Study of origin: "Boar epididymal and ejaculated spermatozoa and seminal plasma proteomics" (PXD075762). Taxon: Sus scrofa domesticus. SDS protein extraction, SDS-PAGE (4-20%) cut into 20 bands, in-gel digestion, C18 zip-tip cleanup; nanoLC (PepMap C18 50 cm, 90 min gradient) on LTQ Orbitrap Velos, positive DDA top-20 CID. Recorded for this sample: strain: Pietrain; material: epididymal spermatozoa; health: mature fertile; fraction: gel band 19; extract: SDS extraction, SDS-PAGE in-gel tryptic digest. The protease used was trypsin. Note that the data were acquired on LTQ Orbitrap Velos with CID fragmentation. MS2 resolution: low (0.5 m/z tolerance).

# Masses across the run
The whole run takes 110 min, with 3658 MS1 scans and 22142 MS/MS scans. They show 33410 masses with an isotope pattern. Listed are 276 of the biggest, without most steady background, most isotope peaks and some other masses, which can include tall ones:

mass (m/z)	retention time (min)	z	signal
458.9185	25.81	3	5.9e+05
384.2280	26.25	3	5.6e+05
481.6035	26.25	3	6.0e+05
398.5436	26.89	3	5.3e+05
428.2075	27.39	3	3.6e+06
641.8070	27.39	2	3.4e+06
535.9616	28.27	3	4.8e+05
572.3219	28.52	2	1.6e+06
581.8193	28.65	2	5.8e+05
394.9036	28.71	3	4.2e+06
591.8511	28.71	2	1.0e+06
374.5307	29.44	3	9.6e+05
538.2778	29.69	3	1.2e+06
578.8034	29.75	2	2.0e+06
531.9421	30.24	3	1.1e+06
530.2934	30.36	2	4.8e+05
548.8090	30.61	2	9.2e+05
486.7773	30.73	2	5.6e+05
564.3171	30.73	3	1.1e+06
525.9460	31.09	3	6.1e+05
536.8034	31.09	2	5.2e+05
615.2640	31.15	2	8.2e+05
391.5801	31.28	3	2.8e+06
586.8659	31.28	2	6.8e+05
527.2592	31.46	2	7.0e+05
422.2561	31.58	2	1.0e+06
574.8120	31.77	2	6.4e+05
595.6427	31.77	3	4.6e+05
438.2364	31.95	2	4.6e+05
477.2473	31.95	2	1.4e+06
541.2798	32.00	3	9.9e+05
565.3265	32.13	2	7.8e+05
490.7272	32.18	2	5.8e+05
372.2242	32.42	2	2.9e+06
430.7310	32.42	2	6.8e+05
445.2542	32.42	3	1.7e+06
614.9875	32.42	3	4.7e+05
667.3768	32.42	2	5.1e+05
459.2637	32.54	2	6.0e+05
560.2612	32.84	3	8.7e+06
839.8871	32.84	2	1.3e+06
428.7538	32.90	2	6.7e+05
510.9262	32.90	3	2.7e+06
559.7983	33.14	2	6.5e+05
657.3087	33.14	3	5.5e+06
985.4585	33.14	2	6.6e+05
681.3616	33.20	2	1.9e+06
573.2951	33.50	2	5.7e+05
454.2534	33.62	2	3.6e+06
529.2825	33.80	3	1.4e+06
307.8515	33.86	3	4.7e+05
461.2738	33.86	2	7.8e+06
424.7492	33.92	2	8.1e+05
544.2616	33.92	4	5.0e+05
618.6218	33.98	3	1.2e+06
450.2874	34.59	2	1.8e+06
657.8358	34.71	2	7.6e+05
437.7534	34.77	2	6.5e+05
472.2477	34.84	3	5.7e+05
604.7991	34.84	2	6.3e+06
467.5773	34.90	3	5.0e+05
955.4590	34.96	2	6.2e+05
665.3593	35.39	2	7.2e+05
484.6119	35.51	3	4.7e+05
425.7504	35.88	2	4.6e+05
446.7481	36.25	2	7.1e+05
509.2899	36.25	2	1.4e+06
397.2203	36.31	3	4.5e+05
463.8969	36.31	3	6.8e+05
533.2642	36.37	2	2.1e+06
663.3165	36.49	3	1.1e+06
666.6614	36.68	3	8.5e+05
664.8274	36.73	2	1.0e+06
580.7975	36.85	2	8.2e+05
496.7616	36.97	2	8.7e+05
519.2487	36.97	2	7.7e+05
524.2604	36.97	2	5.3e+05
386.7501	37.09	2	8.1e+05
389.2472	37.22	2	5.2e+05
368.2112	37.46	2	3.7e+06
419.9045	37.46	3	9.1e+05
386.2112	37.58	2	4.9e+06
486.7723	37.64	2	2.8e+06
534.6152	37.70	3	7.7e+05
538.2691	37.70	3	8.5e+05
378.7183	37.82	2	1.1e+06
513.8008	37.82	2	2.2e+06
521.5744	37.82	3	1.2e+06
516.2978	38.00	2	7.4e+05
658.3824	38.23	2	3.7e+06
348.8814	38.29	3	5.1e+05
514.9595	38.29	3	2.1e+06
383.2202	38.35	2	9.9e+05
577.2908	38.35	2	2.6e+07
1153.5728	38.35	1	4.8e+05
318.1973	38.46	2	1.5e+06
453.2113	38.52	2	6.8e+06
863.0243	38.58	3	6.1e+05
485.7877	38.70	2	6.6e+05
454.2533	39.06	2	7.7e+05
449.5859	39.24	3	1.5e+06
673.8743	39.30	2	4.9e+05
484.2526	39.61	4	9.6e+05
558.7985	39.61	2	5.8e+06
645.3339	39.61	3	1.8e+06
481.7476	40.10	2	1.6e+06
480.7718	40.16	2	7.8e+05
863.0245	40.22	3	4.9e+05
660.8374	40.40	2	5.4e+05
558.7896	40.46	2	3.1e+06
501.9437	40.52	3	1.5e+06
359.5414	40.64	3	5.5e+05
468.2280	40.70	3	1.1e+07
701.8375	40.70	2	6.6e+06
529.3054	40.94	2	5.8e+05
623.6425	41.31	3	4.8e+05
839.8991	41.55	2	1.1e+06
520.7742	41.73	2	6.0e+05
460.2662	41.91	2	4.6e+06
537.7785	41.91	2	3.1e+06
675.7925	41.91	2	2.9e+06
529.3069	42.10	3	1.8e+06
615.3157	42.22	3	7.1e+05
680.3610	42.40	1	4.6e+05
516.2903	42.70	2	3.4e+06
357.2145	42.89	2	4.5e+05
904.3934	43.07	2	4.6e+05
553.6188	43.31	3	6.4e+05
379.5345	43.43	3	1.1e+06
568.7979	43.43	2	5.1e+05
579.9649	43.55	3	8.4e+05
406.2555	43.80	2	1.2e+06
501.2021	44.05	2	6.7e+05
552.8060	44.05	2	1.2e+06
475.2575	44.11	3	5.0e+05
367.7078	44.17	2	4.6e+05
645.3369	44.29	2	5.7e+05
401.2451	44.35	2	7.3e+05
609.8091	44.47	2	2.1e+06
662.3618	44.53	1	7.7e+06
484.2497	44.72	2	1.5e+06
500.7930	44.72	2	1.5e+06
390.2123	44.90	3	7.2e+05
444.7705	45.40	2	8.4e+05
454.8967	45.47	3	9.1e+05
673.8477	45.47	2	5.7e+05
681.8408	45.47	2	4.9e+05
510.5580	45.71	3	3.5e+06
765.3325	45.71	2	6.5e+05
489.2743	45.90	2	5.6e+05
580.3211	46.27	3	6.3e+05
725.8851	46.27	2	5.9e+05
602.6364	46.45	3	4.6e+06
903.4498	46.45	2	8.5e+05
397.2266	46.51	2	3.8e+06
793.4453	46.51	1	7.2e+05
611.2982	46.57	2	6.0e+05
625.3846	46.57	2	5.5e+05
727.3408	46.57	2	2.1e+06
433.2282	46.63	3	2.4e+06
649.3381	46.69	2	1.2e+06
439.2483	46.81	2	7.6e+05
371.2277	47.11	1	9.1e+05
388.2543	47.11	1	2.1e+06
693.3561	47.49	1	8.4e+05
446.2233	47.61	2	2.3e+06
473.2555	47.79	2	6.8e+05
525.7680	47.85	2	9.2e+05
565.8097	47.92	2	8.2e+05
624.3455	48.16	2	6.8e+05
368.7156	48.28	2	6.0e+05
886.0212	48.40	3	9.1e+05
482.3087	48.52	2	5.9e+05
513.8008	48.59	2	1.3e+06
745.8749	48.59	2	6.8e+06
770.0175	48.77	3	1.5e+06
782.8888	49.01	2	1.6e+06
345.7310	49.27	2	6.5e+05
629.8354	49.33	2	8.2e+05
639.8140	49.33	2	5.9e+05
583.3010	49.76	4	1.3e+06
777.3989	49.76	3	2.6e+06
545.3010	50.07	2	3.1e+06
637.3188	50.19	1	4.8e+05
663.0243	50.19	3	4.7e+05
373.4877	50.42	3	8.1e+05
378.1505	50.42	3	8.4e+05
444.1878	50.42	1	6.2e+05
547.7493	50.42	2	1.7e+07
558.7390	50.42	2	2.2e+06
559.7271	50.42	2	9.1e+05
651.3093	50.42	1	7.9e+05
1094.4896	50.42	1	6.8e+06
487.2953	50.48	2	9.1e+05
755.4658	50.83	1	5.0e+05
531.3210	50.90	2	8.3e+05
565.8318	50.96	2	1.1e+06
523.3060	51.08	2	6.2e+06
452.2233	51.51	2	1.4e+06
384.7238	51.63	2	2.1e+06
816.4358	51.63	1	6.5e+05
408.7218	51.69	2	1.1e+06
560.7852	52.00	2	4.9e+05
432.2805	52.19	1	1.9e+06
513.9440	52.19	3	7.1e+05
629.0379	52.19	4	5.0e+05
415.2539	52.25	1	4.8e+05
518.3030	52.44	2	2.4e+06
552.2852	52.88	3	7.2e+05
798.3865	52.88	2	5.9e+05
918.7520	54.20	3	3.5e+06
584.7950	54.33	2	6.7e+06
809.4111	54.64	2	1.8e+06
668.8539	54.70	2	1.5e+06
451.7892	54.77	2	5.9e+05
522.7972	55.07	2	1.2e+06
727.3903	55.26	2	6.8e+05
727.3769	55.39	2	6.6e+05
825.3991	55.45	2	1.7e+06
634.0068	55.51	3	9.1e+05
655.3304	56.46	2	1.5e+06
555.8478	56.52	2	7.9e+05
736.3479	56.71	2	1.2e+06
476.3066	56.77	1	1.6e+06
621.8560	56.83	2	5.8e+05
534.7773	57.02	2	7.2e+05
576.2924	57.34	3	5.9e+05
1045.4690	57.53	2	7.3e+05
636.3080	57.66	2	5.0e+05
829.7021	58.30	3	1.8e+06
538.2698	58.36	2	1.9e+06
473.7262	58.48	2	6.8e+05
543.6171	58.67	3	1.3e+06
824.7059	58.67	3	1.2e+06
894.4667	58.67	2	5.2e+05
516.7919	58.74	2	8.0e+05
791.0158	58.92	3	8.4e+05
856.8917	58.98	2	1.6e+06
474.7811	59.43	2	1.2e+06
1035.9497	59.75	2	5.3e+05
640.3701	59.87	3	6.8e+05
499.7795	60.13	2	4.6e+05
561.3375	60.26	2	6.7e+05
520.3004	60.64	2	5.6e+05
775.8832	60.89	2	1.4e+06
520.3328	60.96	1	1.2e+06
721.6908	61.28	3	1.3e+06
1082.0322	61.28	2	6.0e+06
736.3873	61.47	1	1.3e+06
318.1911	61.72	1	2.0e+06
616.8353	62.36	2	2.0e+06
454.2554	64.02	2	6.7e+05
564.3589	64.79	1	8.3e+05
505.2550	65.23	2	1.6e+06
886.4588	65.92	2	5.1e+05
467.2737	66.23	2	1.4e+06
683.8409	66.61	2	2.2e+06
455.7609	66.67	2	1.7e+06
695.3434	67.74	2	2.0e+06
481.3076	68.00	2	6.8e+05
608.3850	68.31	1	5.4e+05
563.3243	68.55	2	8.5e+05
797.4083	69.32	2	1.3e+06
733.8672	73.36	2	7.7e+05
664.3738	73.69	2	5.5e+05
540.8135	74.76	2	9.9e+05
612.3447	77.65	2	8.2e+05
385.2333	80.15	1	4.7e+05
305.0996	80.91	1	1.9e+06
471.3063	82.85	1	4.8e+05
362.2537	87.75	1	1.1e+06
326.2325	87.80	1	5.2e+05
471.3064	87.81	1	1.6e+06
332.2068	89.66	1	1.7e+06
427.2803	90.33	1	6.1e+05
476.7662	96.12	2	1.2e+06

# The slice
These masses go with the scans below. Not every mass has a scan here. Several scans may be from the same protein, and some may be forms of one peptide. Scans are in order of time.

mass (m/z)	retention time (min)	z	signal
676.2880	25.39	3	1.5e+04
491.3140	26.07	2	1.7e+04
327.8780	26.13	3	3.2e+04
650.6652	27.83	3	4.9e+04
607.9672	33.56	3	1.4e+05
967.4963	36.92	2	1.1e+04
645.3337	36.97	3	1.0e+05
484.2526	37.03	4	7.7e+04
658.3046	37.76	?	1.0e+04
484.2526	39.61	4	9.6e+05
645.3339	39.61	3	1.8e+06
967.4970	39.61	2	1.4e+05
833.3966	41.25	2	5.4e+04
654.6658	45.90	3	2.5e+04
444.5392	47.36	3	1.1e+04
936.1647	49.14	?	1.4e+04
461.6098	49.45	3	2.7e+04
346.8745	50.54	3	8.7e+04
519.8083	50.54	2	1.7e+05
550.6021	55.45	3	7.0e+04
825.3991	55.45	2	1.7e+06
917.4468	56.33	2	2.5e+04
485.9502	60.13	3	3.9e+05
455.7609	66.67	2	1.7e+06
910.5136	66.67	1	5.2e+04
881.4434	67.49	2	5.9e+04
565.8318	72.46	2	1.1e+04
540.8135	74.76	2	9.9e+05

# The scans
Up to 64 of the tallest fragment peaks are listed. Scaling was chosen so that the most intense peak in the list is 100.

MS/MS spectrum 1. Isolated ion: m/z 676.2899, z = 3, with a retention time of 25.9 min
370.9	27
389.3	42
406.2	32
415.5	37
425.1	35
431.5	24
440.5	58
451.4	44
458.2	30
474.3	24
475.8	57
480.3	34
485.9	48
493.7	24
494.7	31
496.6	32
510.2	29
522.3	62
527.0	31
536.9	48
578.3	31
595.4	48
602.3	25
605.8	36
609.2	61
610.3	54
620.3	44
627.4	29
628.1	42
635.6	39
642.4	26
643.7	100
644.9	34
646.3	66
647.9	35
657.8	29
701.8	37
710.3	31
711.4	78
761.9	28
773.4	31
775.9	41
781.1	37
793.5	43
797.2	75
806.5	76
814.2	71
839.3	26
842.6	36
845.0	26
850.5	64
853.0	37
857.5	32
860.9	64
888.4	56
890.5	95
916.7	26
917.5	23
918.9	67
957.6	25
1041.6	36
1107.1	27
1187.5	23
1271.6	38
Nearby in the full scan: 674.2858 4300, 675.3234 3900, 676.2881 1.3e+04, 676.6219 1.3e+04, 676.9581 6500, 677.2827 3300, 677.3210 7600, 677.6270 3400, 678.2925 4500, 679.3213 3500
Call: IASEMAHDAVEM[Dioxidation]TSAEM[Oxidation]R
Reliability: doubtful
Lower-ranked matches: IASEM[Dioxidation]AHDAVEMTSAEM[Oxidation]R (doubtful)
The doubt is over which residue is modified.
From: A-kinase anchoring protein 4 (AKAP4, A0A286ZWH7), if the peptide is right
Explained peaks (best match):
370.9 → b7^2
451.4 → y3
475.8 → y12^3
522.3 → y4
609.2 → y5
710.3 → y6
814.2 → y14^2
957.6 → y17^2

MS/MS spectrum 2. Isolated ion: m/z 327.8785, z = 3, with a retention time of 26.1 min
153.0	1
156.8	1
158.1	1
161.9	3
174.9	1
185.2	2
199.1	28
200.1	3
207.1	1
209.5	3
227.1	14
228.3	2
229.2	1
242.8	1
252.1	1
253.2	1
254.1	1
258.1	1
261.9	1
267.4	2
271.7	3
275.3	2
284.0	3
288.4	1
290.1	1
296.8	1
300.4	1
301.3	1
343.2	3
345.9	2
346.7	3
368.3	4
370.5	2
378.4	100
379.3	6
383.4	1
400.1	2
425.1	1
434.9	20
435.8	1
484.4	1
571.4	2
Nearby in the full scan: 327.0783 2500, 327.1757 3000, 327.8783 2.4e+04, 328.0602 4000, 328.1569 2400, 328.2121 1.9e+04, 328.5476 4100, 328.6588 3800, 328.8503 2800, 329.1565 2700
Call: LLAINRPGK
Reliability: confident
From: Hormone-sensitive lipase (LIPE, Q68J42)
Explained peaks:
199.1 → a2
227.1 → b2
378.4 → y7^2
434.9 → y8^2
571.4 → y5

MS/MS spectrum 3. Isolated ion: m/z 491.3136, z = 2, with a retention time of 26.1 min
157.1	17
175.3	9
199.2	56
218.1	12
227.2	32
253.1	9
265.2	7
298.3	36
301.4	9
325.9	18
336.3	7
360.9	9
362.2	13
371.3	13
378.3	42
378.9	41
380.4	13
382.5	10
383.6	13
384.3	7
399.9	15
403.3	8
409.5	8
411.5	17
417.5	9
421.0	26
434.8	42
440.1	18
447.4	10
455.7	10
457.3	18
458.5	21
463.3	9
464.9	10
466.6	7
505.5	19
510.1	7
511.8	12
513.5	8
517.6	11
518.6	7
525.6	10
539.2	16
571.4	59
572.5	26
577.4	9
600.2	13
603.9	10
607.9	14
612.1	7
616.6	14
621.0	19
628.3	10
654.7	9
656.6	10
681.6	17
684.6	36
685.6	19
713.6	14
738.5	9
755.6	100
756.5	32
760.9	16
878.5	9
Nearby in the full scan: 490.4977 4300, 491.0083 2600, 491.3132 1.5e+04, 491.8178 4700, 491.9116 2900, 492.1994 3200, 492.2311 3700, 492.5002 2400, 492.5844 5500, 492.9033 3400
The same neutral mass as scan 2, at another charge and at about the same time. The peaks in common include that scan's b2, y5, y7^2 and y8^2.
Call: LLAINRPGK
Reliability: confident
From: Hormone-sensitive lipase (LIPE, Q68J42)
Explained peaks:
199.2 → a2
227.2 → b2
298.3 → b3
301.4 → y3
378.3 → y7^2
409.5 → b8-18^2
411.5 → b4
434.8 → y8^2
457.3 → y4
525.6 → b5
571.4 → y5
572.5 → y5+i
681.6 → b6
684.6 → y6
685.6 → y6+i
738.5 → y7-17
755.6 → y7
756.5 → y7+i

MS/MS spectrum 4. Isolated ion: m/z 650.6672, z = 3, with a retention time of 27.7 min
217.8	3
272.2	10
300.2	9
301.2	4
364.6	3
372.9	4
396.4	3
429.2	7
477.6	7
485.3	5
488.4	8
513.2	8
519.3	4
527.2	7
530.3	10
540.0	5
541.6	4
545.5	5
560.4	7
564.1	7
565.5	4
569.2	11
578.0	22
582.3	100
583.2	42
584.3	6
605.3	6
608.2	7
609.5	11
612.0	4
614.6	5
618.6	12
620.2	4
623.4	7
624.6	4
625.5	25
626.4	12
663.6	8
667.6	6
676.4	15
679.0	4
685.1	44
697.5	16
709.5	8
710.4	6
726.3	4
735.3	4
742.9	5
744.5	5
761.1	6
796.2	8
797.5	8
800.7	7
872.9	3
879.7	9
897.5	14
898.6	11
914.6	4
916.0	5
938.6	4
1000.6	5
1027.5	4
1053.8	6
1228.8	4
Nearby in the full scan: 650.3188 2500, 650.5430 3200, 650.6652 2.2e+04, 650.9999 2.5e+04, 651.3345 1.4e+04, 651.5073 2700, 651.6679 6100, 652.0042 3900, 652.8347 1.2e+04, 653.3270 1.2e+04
Call: KRNPEPW[Oxidation]ETVDPNVPR
Reliability: leaning
From: Normal mucosa of esophagus-specific gene 1 protein (A0A8D1GCT8), if the peptide is right
Explained peaks:
272.2 → y2
485.3 → y4
569.2 → b9-18^2 or b9-17^2
578.0 → b9^2
582.3 → y5
583.2 → y5+i
618.6 → b10-18^2
625.5 → b5
626.4 → b5+i
663.6 → y11^2
685.1 → b11^2
697.5 → y6
879.7 → b15-18^2
897.5 → y8
1228.8 → y10

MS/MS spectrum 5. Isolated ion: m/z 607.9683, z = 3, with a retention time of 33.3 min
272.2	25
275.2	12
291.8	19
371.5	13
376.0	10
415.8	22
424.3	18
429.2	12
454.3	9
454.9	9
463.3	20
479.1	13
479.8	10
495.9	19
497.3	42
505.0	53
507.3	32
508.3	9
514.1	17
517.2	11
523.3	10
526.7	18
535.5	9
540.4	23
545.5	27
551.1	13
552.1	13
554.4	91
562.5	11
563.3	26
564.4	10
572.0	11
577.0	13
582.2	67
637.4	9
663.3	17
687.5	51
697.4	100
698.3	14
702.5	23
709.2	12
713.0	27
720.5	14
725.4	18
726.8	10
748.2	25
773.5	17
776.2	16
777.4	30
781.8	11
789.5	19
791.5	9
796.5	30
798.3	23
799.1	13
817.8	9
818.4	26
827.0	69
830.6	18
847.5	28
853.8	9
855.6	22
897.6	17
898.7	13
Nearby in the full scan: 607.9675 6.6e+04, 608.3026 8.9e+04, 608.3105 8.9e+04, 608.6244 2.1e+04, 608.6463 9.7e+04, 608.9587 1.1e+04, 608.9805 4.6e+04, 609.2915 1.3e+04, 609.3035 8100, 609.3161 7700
Call: RNPEPW[Oxidation]ETVDPNVPR
Reliability: leaning
Lower-ranked matches: RNPEP[Oxidation]WETVDPNVPR (doubtful)
The doubt is over which residue is modified.
From: Normal mucosa of esophagus-specific gene 1 protein (A0A8D1GCT8), if the peptide is right
Explained peaks (best match):
272.2 → y2
371.5 → y3
463.3 → b7^2
497.3 → b4
505.0 → b8-18^2 or y9-18^2
514.1 → y9^2 or b8^2
554.4 → b9-18^2
563.3 → b9^2
582.2 → y5
663.3 → y11^2
697.4 → y6
698.3 → y6+i
796.5 → y7 or b6
897.6 → y8

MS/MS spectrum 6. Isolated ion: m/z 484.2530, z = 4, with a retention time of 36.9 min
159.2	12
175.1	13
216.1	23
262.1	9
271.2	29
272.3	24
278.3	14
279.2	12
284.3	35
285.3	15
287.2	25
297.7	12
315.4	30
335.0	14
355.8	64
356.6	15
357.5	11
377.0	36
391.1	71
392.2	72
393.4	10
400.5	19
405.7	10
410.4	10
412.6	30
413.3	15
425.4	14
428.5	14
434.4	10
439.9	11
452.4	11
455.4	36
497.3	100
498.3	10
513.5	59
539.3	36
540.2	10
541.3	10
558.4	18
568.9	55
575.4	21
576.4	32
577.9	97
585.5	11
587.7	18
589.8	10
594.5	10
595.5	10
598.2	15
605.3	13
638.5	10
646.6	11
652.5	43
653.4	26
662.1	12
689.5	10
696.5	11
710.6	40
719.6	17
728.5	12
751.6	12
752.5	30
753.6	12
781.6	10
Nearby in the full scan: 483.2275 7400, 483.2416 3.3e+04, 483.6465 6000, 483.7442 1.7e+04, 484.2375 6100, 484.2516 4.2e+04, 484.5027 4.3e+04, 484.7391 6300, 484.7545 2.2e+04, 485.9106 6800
Call: RNPEPWETVDPNVPRK
Reliability: confident
From: Normal mucosa of esophagus-specific gene 1 protein (A0A8D1GCT8)
Explained peaks:
159.2 → Imm-W
271.2 → b2
355.8 → y6^2
391.1 → b6^2
400.5 → y3
455.4 → b7^2
497.3 → b4
498.3 → b4+i
513.5 → y9^2
576.4 → b5-18
577.9 → y10^2
594.5 → b5
652.5 → b11-18^2
710.6 → y6
719.6 → y12^2

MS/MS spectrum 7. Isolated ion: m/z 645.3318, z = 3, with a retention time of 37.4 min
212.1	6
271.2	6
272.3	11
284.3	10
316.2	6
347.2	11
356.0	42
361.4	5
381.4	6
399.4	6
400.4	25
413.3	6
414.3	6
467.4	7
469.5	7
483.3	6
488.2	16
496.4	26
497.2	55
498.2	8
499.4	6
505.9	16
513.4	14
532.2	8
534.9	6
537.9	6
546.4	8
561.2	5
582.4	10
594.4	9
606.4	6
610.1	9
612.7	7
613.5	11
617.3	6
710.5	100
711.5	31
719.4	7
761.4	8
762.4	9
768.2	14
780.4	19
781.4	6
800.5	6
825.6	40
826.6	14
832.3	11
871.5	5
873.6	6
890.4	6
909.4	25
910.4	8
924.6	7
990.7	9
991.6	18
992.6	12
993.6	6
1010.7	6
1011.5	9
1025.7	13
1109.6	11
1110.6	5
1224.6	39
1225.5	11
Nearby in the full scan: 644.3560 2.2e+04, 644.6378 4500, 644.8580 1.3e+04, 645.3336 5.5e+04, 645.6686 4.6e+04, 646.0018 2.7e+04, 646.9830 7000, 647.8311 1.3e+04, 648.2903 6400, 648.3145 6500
The same neutral mass as scan 6, in a different charge state and at about the same time. Shared peaks include scan 6's b2, b4, b5, y3, y6, y6^2, y9^2 and y12^2.
Call: RNPEPWETVDPNVPRK
Reliability: confident
From: Normal mucosa of esophagus-specific gene 1 protein (A0A8D1GCT8)
Explained peaks:
271.2 → b2
356.0 → y6^2
400.4 → y3
413.3 → y7^2
497.2 → b4
498.2 → b4+i
505.9 → b8^2
513.4 → y9^2
546.4 → b9-18^2
594.4 → b5
613.5 → y5
710.5 → y6
711.5 → y6+i
719.4 → y12^2
762.4 → b6-18
768.2 → b13^2
780.4 → b6
781.4 → b6+i
825.6 → y7
826.6 → y7+i
832.3 → y14^2
909.4 → b7
910.4 → b7+i
924.6 → y8
1025.7 → y9
1109.6 → b9
1110.6 → b9+i
1224.6 → b10
1225.5 → b10+i

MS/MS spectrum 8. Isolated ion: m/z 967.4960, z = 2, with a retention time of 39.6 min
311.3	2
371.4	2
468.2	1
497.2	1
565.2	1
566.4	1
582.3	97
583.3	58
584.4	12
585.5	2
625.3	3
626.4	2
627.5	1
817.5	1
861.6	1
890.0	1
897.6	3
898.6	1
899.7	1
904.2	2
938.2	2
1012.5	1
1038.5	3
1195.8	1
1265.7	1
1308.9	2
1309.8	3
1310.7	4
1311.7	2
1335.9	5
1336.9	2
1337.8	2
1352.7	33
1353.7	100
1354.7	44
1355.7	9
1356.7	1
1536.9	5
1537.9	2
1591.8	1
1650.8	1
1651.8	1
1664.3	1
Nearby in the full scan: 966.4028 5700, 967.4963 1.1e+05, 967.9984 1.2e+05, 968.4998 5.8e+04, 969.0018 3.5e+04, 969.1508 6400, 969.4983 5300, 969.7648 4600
Call: KRNPEPWETVDPNVPR
Reliability: fairly confident
From: Normal mucosa of esophagus-specific gene 1 protein (A0A8D1GCT8)
Explained peaks:
582.3 → y5
625.3 → b5
897.6 → y8
898.6 → y8+i
1309.8 → y11
1335.9 → b11-17
1336.9 → b11-17+i
1352.7 → b11

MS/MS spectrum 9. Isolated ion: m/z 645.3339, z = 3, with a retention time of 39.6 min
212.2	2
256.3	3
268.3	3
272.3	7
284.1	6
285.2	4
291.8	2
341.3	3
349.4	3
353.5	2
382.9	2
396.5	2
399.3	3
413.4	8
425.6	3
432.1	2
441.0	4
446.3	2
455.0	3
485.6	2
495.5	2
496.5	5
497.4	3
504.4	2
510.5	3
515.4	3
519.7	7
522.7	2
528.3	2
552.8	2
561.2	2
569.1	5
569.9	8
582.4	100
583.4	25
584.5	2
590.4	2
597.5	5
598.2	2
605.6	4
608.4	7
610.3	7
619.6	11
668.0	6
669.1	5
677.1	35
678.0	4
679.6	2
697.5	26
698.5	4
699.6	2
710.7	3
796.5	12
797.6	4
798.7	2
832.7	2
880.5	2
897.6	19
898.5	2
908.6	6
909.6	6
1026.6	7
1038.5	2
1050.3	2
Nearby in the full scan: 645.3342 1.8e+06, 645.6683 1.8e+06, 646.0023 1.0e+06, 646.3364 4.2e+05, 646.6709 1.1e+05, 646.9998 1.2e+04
Call: KRNPEPWETVDPNVPR
Reliability: confident
From: Normal mucosa of esophagus-specific gene 1 protein (A0A8D1GCT8)
Explained peaks:
268.3 → b2-17
272.3 → y2
399.3 → b3
413.4 → b10^3
496.5 → b4
569.9 → b9^2
582.4 → y5
583.4 → y5+i
619.6 → b10^2
677.1 → b11^2
679.6 → y6-18
697.5 → y6
698.5 → y6+i
796.5 → y7
797.6 → y7+i
897.6 → y8
898.5 → y8+i
908.6 → b7
1026.6 → y9

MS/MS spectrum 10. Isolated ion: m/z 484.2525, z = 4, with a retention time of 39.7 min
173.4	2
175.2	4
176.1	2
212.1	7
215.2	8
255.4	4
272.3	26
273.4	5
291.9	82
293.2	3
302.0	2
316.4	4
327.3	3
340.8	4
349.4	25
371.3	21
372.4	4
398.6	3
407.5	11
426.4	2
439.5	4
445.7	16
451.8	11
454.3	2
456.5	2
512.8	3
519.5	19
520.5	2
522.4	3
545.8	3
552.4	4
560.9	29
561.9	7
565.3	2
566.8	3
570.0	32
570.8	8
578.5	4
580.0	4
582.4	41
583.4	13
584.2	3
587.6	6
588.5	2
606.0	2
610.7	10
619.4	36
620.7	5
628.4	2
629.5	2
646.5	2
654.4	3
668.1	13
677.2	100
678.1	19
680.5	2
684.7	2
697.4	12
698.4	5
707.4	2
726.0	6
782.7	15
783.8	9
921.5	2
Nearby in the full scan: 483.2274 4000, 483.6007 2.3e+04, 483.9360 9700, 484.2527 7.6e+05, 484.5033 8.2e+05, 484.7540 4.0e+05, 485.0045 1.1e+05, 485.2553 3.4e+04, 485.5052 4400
The same neutral mass as scan 9, at another charge and at about the same time. The peaks in common include that scan's b9^2, b10^2, b11^2, y2, y5 and y6.
Call: KRNPEPWETVDPNVPR
Reliability: confident
From: Normal mucosa of esophagus-specific gene 1 protein (A0A8D1GCT8)
Explained peaks:
175.2 → y1
272.3 → y2
291.9 → y5^2
349.4 → y6^2
371.3 → y3
372.4 → y3+i
451.8 → b11^3
519.5 → b8^2
560.9 → b9-18^2
570.0 → b9^2
582.4 → y5
583.4 → y5+i
610.7 → b10-18^2
619.4 → b10^2
668.1 → b11-18^2
677.2 → b11^2
697.4 → y6
698.4 → y6+i
782.7 → b13^2

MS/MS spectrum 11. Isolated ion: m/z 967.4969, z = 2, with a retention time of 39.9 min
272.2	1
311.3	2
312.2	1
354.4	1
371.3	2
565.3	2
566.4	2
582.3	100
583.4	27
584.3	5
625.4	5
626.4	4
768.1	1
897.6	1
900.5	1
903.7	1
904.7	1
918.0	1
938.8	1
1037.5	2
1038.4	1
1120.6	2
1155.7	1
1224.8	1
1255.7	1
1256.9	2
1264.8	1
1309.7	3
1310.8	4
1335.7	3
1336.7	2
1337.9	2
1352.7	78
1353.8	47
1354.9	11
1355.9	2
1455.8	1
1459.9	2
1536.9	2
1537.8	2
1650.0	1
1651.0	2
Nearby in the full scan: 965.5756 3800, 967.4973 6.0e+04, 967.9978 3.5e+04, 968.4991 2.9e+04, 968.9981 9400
Same precursor as scan 8 and at about the same time. Recurring here: that scan's b5, b11, y5 and y11.
Call: KRNPEPWETVDPNVPR
Reliability: confident
From: Normal mucosa of esophagus-specific gene 1 protein (A0A8D1GCT8)
Explained peaks:
272.2 → y2
565.3 → y5-17
582.3 → y5
583.4 → y5+i
625.4 → b5
1120.6 → b9-18
1309.7 → y11
1335.7 → b11-17
1336.7 → b11-17+i
1352.7 → b11
1353.8 → b11+i

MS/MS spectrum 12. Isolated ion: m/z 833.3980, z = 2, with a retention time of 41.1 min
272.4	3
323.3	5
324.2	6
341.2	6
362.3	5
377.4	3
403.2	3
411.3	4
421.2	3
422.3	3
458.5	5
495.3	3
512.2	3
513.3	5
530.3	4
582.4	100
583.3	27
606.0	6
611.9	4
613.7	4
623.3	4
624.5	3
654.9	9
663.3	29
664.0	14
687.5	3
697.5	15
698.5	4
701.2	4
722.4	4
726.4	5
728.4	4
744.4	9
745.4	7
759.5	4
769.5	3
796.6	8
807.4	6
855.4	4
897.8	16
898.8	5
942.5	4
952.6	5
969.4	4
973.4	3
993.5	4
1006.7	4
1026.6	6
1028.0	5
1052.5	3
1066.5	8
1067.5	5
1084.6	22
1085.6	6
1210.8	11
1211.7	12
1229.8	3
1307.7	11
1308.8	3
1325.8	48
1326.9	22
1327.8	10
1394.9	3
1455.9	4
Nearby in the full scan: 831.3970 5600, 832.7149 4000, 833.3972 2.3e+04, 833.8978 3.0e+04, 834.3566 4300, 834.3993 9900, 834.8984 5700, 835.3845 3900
Compared with scan 8, the neutral mass is about 268.20 Da lighter. The peaks in common include that scan's y5 and y8. Shifted by that mass: that scan's b11 to 1084.6 (b9 here).
Call: NPEPW[Oxidation]ETVDPNVPR
Reliability: leaning
From: Normal mucosa of esophagus-specific gene 1 protein (A0A8D1GCT8), if the peptide is right
Explained peaks:
272.4 → y2
323.3 → b3-18
324.2 → b3-17
341.2 → b3
421.2 → b4-17
582.4 → y5
583.3 → y5+i
623.3 → b5-17
663.3 → y11^2
697.5 → y6
698.5 → y6+i
769.5 → b6
796.6 → y7
897.8 → y8
898.8 → y8+i
952.6 → b8-17
969.4 → b8
1026.6 → y9
1066.5 → b9-18
1084.6 → b9
1085.6 → b9+i
1210.8 → y10-18
1211.7 → y10-17
1307.7 → y11-18
1325.8 → y11
1326.9 → y11+i

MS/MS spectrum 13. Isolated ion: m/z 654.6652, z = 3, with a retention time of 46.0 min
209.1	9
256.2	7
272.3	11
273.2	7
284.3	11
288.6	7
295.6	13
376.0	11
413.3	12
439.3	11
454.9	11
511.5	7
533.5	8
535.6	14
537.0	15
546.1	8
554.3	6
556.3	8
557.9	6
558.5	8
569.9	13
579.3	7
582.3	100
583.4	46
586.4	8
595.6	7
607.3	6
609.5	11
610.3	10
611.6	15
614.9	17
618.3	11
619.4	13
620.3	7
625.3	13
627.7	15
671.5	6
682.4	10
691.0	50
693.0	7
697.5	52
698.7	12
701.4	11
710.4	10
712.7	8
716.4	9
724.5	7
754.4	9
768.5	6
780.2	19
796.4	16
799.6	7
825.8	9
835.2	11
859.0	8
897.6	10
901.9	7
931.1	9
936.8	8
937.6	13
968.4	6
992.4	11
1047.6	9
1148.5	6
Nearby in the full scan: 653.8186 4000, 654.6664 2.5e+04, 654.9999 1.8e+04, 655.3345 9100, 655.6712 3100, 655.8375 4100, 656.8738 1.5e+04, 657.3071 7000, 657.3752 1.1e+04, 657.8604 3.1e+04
Call: [Formyl]-KRNPEPWETVDPNVPR
Reliability: doubtful
From: Normal mucosa of esophagus-specific gene 1 protein (A0A8D1GCT8), if the peptide is right
Explained peaks:
272.3 → y2
376.0 → b6^2
533.5 → b8^2
582.3 → y5
583.4 → y5+i
691.0 → b11^2
697.5 → y6
768.5 → y13^2
796.4 → y7 or b13^2
825.8 → y14^2
897.6 → y8
1047.6 → b8-18
1148.5 → b9-18

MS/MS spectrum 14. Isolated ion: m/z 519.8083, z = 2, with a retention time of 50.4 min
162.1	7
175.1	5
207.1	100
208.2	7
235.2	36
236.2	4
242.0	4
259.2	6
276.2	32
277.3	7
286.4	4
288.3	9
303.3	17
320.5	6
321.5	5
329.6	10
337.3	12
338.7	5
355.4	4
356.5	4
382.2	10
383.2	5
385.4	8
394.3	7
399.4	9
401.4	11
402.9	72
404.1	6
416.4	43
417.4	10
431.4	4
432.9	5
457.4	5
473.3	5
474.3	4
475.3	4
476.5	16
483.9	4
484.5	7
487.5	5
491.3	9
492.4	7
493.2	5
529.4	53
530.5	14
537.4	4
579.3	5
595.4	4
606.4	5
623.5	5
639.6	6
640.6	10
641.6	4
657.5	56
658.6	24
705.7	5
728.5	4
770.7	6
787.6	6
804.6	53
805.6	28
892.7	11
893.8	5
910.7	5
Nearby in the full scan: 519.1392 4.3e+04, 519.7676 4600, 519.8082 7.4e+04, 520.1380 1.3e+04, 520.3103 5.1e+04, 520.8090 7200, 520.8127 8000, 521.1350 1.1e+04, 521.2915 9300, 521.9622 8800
Call: SFFQLLRK
Reliability: confident
From: Normal mucosa of esophagus-specific gene 1 protein (A0A8D1GCT8)
Explained peaks:
207.1 → a2
235.2 → b2
286.4 → y2-17
303.3 → y2
329.6 → y5^2
382.2 → b3
399.4 → y3-17
402.9 → y6^2
416.4 → y3
417.4 → y3+i
476.5 → y7^2
529.4 → y4
530.5 → y4+i
606.4 → b5-17
623.5 → b5
657.5 → y5
658.6 → y5+i
787.6 → y6-17
804.6 → y6
805.6 → y6+i
892.7 → b7
893.8 → b7+i

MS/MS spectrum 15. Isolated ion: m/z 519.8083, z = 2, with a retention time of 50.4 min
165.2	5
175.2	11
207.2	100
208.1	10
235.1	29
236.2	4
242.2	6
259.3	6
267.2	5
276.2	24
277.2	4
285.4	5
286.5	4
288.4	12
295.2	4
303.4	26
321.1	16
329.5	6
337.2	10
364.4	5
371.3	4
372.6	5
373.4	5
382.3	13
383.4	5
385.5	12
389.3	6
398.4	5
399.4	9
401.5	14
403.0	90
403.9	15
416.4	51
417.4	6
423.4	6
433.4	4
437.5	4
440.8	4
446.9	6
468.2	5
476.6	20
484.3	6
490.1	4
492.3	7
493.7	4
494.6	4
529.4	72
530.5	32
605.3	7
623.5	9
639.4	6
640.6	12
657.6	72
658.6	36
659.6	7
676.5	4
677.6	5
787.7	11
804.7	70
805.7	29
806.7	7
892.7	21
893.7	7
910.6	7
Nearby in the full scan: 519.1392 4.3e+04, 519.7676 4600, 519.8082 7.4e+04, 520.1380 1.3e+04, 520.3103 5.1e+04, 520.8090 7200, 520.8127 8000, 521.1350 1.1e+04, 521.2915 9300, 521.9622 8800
Same precursor as scan 14 and at about the same time. Shared peaks include scan 14's y2, y3, y4, y5, y5^2, y6, y6^2 and y7^2.
Call: SFFQLLRK
Reliability: confident
From: Normal mucosa of esophagus-specific gene 1 protein (A0A8D1GCT8)
Explained peaks:
207.2 → a2
235.1 → b2
285.4 → y2-18
303.4 → y2
329.5 → y5^2
364.4 → b3-18
382.3 → b3
383.4 → b3+i
398.4 → y3-18
399.4 → y3-17
403.0 → y6^2
416.4 → y3
417.4 → y3+i
476.6 → y7^2
492.3 → b4-18
529.4 → y4
530.5 → y4+i
623.5 → b5
640.6 → y5-17
657.6 → y5
658.6 → y5+i
787.7 → y6-17
804.7 → y6
805.7 → y6+i
892.7 → b7
893.7 → b7+i

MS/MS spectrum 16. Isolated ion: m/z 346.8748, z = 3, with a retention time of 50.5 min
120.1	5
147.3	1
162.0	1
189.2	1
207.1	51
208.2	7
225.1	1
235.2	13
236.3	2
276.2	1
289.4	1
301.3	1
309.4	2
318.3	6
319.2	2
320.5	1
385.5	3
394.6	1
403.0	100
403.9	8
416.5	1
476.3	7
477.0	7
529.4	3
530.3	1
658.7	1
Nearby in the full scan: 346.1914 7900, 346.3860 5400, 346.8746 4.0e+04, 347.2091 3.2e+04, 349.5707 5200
The same neutral mass as scan 14, in a different charge state and at about the same time. The peaks in common include that scan's b2, y4, y6^2 and y7^2.
Call: SFFQLLRK
Reliability: confident
From: Normal mucosa of esophagus-specific gene 1 protein (A0A8D1GCT8)
Explained peaks:
120.1 → Imm-F
207.1 → a2
235.2 → b2
318.3 → y7^3
403.0 → y6^2
476.3 → y7^2
529.4 → y4
530.3 → y4+i

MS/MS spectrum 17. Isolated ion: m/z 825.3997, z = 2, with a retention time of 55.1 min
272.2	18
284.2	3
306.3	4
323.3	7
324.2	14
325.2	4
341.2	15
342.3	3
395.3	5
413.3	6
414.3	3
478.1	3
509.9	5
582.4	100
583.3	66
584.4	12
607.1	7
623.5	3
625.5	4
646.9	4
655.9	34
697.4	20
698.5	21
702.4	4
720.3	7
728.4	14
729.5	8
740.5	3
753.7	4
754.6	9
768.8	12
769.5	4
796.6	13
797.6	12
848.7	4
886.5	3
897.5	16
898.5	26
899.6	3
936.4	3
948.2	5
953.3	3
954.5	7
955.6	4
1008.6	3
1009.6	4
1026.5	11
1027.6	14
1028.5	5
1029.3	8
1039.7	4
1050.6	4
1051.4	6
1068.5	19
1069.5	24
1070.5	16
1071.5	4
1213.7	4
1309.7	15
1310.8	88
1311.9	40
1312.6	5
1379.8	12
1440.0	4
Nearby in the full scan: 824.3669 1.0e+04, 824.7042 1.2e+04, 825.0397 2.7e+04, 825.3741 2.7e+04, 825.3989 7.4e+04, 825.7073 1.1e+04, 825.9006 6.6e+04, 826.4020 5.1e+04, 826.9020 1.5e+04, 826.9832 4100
Compared with scan 8, this peptide measures about 284.19 Da lighter. Shared peaks include scan 8's y5, y8 and y11. Moved by the same mass: scan 8's b5 to 341.2 (b3 here), b11 to 1068.5 (b9 here).
Call: NPEPWETVDPNVPR
Reliability: confident
From: Normal mucosa of esophagus-specific gene 1 protein (A0A8D1GCT8)
Explained peaks:
272.2 → y2
323.3 → b3-18
324.2 → b3-17
341.2 → b3
582.4 → y5
697.4 → y6
768.8 → y13^2
796.6 → y7
897.5 → y8
936.4 → b8-17
953.3 → b8
1008.6 → y9-18
1009.6 → y9-17
1026.5 → y9
1050.6 → b9-18
1051.4 → b9-17
1068.5 → b9
1309.7 → y11

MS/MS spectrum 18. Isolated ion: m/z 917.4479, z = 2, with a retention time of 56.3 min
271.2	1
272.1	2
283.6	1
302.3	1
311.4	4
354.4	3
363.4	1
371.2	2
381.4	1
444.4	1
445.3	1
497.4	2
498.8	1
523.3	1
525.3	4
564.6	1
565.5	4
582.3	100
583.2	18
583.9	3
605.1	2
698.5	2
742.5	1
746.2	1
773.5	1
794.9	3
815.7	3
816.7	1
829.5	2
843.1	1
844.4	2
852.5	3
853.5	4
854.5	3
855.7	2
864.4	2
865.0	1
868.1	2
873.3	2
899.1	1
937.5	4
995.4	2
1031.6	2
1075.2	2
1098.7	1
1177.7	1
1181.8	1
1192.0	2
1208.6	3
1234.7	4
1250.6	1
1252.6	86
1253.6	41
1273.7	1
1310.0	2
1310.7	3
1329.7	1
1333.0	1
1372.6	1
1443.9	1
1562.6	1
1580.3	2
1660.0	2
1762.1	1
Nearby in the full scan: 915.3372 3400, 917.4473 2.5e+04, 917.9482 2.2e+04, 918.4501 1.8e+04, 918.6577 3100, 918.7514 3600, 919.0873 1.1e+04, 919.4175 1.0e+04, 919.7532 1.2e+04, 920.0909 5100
Call: no reliable match

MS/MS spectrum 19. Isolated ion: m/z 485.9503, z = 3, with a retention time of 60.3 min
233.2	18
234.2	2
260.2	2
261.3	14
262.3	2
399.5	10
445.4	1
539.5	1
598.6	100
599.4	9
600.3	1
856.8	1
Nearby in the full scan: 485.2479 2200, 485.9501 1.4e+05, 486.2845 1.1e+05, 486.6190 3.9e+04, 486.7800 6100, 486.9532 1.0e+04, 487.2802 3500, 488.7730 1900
Call: FLPLEPWQIGKK
Reliability: tentative
Lower-ranked matches: MKALPPLM[Oxidation]ALGGIK (doubtful); M[Oxidation]KALPPLMALGGIK (doubtful)
From: D-dopachrome decarboxylase (DDT, A0A8W4FG18), if the peptide is right
Explained peaks (best match):
233.2 → a2
261.3 → b2
399.5 → y10^3
445.4 → y4
598.6 → y10^2

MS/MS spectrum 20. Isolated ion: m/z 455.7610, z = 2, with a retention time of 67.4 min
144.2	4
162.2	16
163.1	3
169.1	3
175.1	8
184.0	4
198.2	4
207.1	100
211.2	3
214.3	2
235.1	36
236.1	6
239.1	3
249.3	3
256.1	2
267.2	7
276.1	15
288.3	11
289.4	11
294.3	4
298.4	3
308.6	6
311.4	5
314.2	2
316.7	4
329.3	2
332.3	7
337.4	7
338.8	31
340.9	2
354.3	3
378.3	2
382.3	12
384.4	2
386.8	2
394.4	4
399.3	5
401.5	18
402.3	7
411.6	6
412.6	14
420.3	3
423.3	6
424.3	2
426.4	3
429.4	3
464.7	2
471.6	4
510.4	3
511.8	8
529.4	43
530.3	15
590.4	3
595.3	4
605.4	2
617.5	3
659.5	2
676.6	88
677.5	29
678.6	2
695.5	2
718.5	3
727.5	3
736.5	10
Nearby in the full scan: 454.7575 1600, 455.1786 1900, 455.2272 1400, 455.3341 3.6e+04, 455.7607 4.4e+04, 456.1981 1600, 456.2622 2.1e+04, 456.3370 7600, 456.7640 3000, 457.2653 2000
Relative to scan 14, the neutral mass is about 128.09 Da lighter. Recurring here: that scan's b2 and b3. Moved by the same mass: that scan's y2 to 175.1 (y1 here), y3 to 288.3 (y2 here), y4 to 401.5 (y3 here), y5 to 529.4 (y4 here), y6 to 676.6 (y5 here).
Call: SFFQLLR
Reliability: confident
From: Normal mucosa of esophagus-specific gene 1 protein (A0A8D1GCT8)
Explained peaks:
175.1 → y1
207.1 → a2
235.1 → b2
288.3 → y2
338.8 → y5^2
354.3 → a3
382.3 → b3
384.4 → y3-17
401.5 → y3
402.3 → y3+i
412.6 → y6^2
510.4 → b4
529.4 → y4
530.3 → y4+i
605.4 → b5-18
659.5 → y5-17
676.6 → y5
677.5 → y5+i
718.5 → b6-18
736.5 → b6

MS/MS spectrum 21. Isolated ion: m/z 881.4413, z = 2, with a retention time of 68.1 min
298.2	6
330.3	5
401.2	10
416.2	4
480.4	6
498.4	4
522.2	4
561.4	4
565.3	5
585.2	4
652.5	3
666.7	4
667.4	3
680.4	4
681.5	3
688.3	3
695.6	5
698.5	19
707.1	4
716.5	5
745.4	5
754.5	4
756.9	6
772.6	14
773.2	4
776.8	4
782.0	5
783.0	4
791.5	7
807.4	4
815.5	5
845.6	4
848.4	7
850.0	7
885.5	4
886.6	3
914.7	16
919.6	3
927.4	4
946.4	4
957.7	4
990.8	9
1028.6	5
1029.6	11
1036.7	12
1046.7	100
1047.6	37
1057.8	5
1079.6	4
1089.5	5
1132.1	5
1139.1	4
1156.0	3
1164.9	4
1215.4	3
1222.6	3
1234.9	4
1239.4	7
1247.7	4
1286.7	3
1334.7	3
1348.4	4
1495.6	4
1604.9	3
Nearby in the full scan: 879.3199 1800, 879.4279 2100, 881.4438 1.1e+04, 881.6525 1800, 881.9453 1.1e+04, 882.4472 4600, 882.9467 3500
Call: AFPLSSLPTGPYDSPGR
Reliability: fairly confident
From: Uncharacterized protein (A0A8D1L8S2)
Explained peaks:
298.2 → b3-18
401.2 → a4
416.2 → y4
498.4 → b5-18
698.5 → b7-18
716.5 → b7
772.6 → y15^2
791.5 → y7
848.4 → y8
914.7 → b9
1028.6 → y10-18
1029.6 → y10-17
1046.7 → y10
1047.6 → y10+i

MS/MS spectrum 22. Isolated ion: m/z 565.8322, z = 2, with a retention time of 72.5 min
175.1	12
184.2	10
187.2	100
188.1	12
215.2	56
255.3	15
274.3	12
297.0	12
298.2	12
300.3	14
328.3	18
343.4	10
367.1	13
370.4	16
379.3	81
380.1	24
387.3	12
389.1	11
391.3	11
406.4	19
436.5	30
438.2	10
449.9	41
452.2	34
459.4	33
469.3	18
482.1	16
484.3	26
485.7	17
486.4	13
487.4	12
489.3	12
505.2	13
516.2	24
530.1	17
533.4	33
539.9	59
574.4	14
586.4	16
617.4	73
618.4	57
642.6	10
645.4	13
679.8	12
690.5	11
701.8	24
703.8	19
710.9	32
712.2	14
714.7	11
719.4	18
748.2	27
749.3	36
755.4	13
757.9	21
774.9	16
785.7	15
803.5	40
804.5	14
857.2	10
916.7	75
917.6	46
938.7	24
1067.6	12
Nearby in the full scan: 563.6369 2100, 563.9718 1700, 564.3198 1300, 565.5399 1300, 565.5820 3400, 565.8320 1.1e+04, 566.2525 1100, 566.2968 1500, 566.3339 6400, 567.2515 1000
Call: TLLWTELVR
Reliability: confident
From: NADH dehydrogenase [ubiquinone] iron-sulfur protein 8, mitochondrial (NDUFS8, A0A4X1SVK9)
Explained peaks:
175.1 → y1
187.2 → a2
215.2 → b2
274.3 → y2
300.3 → a3
328.3 → b3
387.3 → y3
486.4 → a4
617.4 → y5
803.5 → y6
804.5 → y6+i
916.7 → y7
917.6 → y7+i

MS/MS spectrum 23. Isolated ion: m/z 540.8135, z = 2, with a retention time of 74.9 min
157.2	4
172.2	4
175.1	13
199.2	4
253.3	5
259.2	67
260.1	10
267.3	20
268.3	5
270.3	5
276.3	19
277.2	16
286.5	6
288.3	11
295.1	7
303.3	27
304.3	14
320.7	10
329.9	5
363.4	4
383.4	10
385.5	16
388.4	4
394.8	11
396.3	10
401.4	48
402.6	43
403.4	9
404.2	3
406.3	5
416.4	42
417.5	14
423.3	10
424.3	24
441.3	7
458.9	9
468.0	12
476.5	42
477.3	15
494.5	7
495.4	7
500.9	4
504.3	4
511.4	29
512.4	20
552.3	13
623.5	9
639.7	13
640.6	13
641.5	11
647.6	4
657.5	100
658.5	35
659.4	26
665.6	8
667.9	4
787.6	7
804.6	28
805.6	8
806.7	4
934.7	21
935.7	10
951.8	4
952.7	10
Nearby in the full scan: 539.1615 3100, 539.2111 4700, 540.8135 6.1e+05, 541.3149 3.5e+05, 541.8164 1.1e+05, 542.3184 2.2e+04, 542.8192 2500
Relative to scan 14, this peptide measures about 42.01 Da heavier. Recurring here: that scan's y2, y3, y5, y6 and y7^2. Shifted by that mass: that scan's b2 to 277.2, b3 to 424.3.
Call: [Acetyl]-SFFQLLRK
Reliability: confident
From: Normal mucosa of esophagus-specific gene 1 protein (A0A8D1GCT8)
Explained peaks:
259.2 → b2-18
277.2 → b2
303.3 → y2
396.3 → a3
406.3 → b3-18
416.4 → y3
417.5 → y3+i
424.3 → b3
476.5 → y7^2
511.4 → y4-18
552.3 → b4
657.5 → y5
658.5 → y5+i
787.6 → y6-17
804.6 → y6
805.6 → y6+i
934.7 → b7 or y7-17

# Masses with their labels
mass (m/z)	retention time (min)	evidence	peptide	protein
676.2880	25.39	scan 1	IASEMAHDAVEM[Dioxidation]TSAEM[Oxidation]R (only a guess)	AKAP4, if the peptide is right
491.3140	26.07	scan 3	LLAINRPGK	LIPE
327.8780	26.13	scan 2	LLAINRPGK	LIPE
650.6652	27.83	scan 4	KRNPEPW[Oxidation]ETVDPNVPR (uncertain)	Normal mucosa of esophagus-specific gene 1 protein (A0A8D1GCT8), if the peptide is right
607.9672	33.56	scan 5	RNPEPW[Oxidation]ETVDPNVPR (uncertain)	Normal mucosa of esophagus-specific gene 1 protein (A0A8D1GCT8), if the peptide is right
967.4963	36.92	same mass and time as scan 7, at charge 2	RNPEPWETVDPNVPRK	Normal mucosa of esophagus-specific gene 1 protein (A0A8D1GCT8)
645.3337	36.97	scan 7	RNPEPWETVDPNVPRK	Normal mucosa of esophagus-specific gene 1 protein (A0A8D1GCT8)
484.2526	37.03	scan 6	RNPEPWETVDPNVPRK	Normal mucosa of esophagus-specific gene 1 protein (A0A8D1GCT8)
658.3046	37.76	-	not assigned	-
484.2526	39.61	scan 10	KRNPEPWETVDPNVPR	Normal mucosa of esophagus-specific gene 1 protein (A0A8D1GCT8)
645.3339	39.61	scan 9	KRNPEPWETVDPNVPR	Normal mucosa of esophagus-specific gene 1 protein (A0A8D1GCT8)
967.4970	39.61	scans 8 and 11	KRNPEPWETVDPNVPR	Normal mucosa of esophagus-specific gene 1 protein (A0A8D1GCT8)
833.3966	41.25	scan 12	NPEPW[Oxidation]ETVDPNVPR (uncertain)	Normal mucosa of esophagus-specific gene 1 protein (A0A8D1GCT8), if the peptide is right
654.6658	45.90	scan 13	[Formyl]-KRNPEPWETVDPNVPR (only a guess)	Normal mucosa of esophagus-specific gene 1 protein (A0A8D1GCT8), if the peptide is right
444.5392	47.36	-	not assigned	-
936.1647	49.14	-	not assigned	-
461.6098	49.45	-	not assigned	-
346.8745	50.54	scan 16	SFFQLLRK	Normal mucosa of esophagus-specific gene 1 protein (A0A8D1GCT8)
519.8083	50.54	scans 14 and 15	SFFQLLRK	Normal mucosa of esophagus-specific gene 1 protein (A0A8D1GCT8)
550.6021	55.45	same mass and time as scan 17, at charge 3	NPEPWETVDPNVPR	Normal mucosa of esophagus-specific gene 1 protein (A0A8D1GCT8)
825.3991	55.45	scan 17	NPEPWETVDPNVPR	Normal mucosa of esophagus-specific gene 1 protein (A0A8D1GCT8)
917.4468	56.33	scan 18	not assigned	-
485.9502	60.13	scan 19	FLPLEPWQIGKK (only a guess)	DDT, if the peptide is right
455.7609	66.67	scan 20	SFFQLLR	Normal mucosa of esophagus-specific gene 1 protein (A0A8D1GCT8)
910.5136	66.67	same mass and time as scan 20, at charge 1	SFFQLLR	Normal mucosa of esophagus-specific gene 1 protein (A0A8D1GCT8)
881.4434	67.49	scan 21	AFPLSSLPTGPYDSPGR	Uncharacterized protein (A0A8D1L8S2)
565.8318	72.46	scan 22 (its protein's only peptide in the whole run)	TLLWTELVR	NDUFS8 (rests on one peptide)
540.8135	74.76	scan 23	[Acetyl]-SFFQLLRK	Normal mucosa of esophagus-specific gene 1 protein (A0A8D1GCT8)

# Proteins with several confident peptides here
- Scans 6, 7, 8, 9, 10, 11, 14, 15, 16, 17, 20 and 23: 5 peptides of Normal mucosa of esophagus-specific gene 1 protein (A0A8D1GCT8). These scans cover residues 46-53 and 89-105 of its 127 residues. Scans 4, 5, 12 and 13 may belong here too.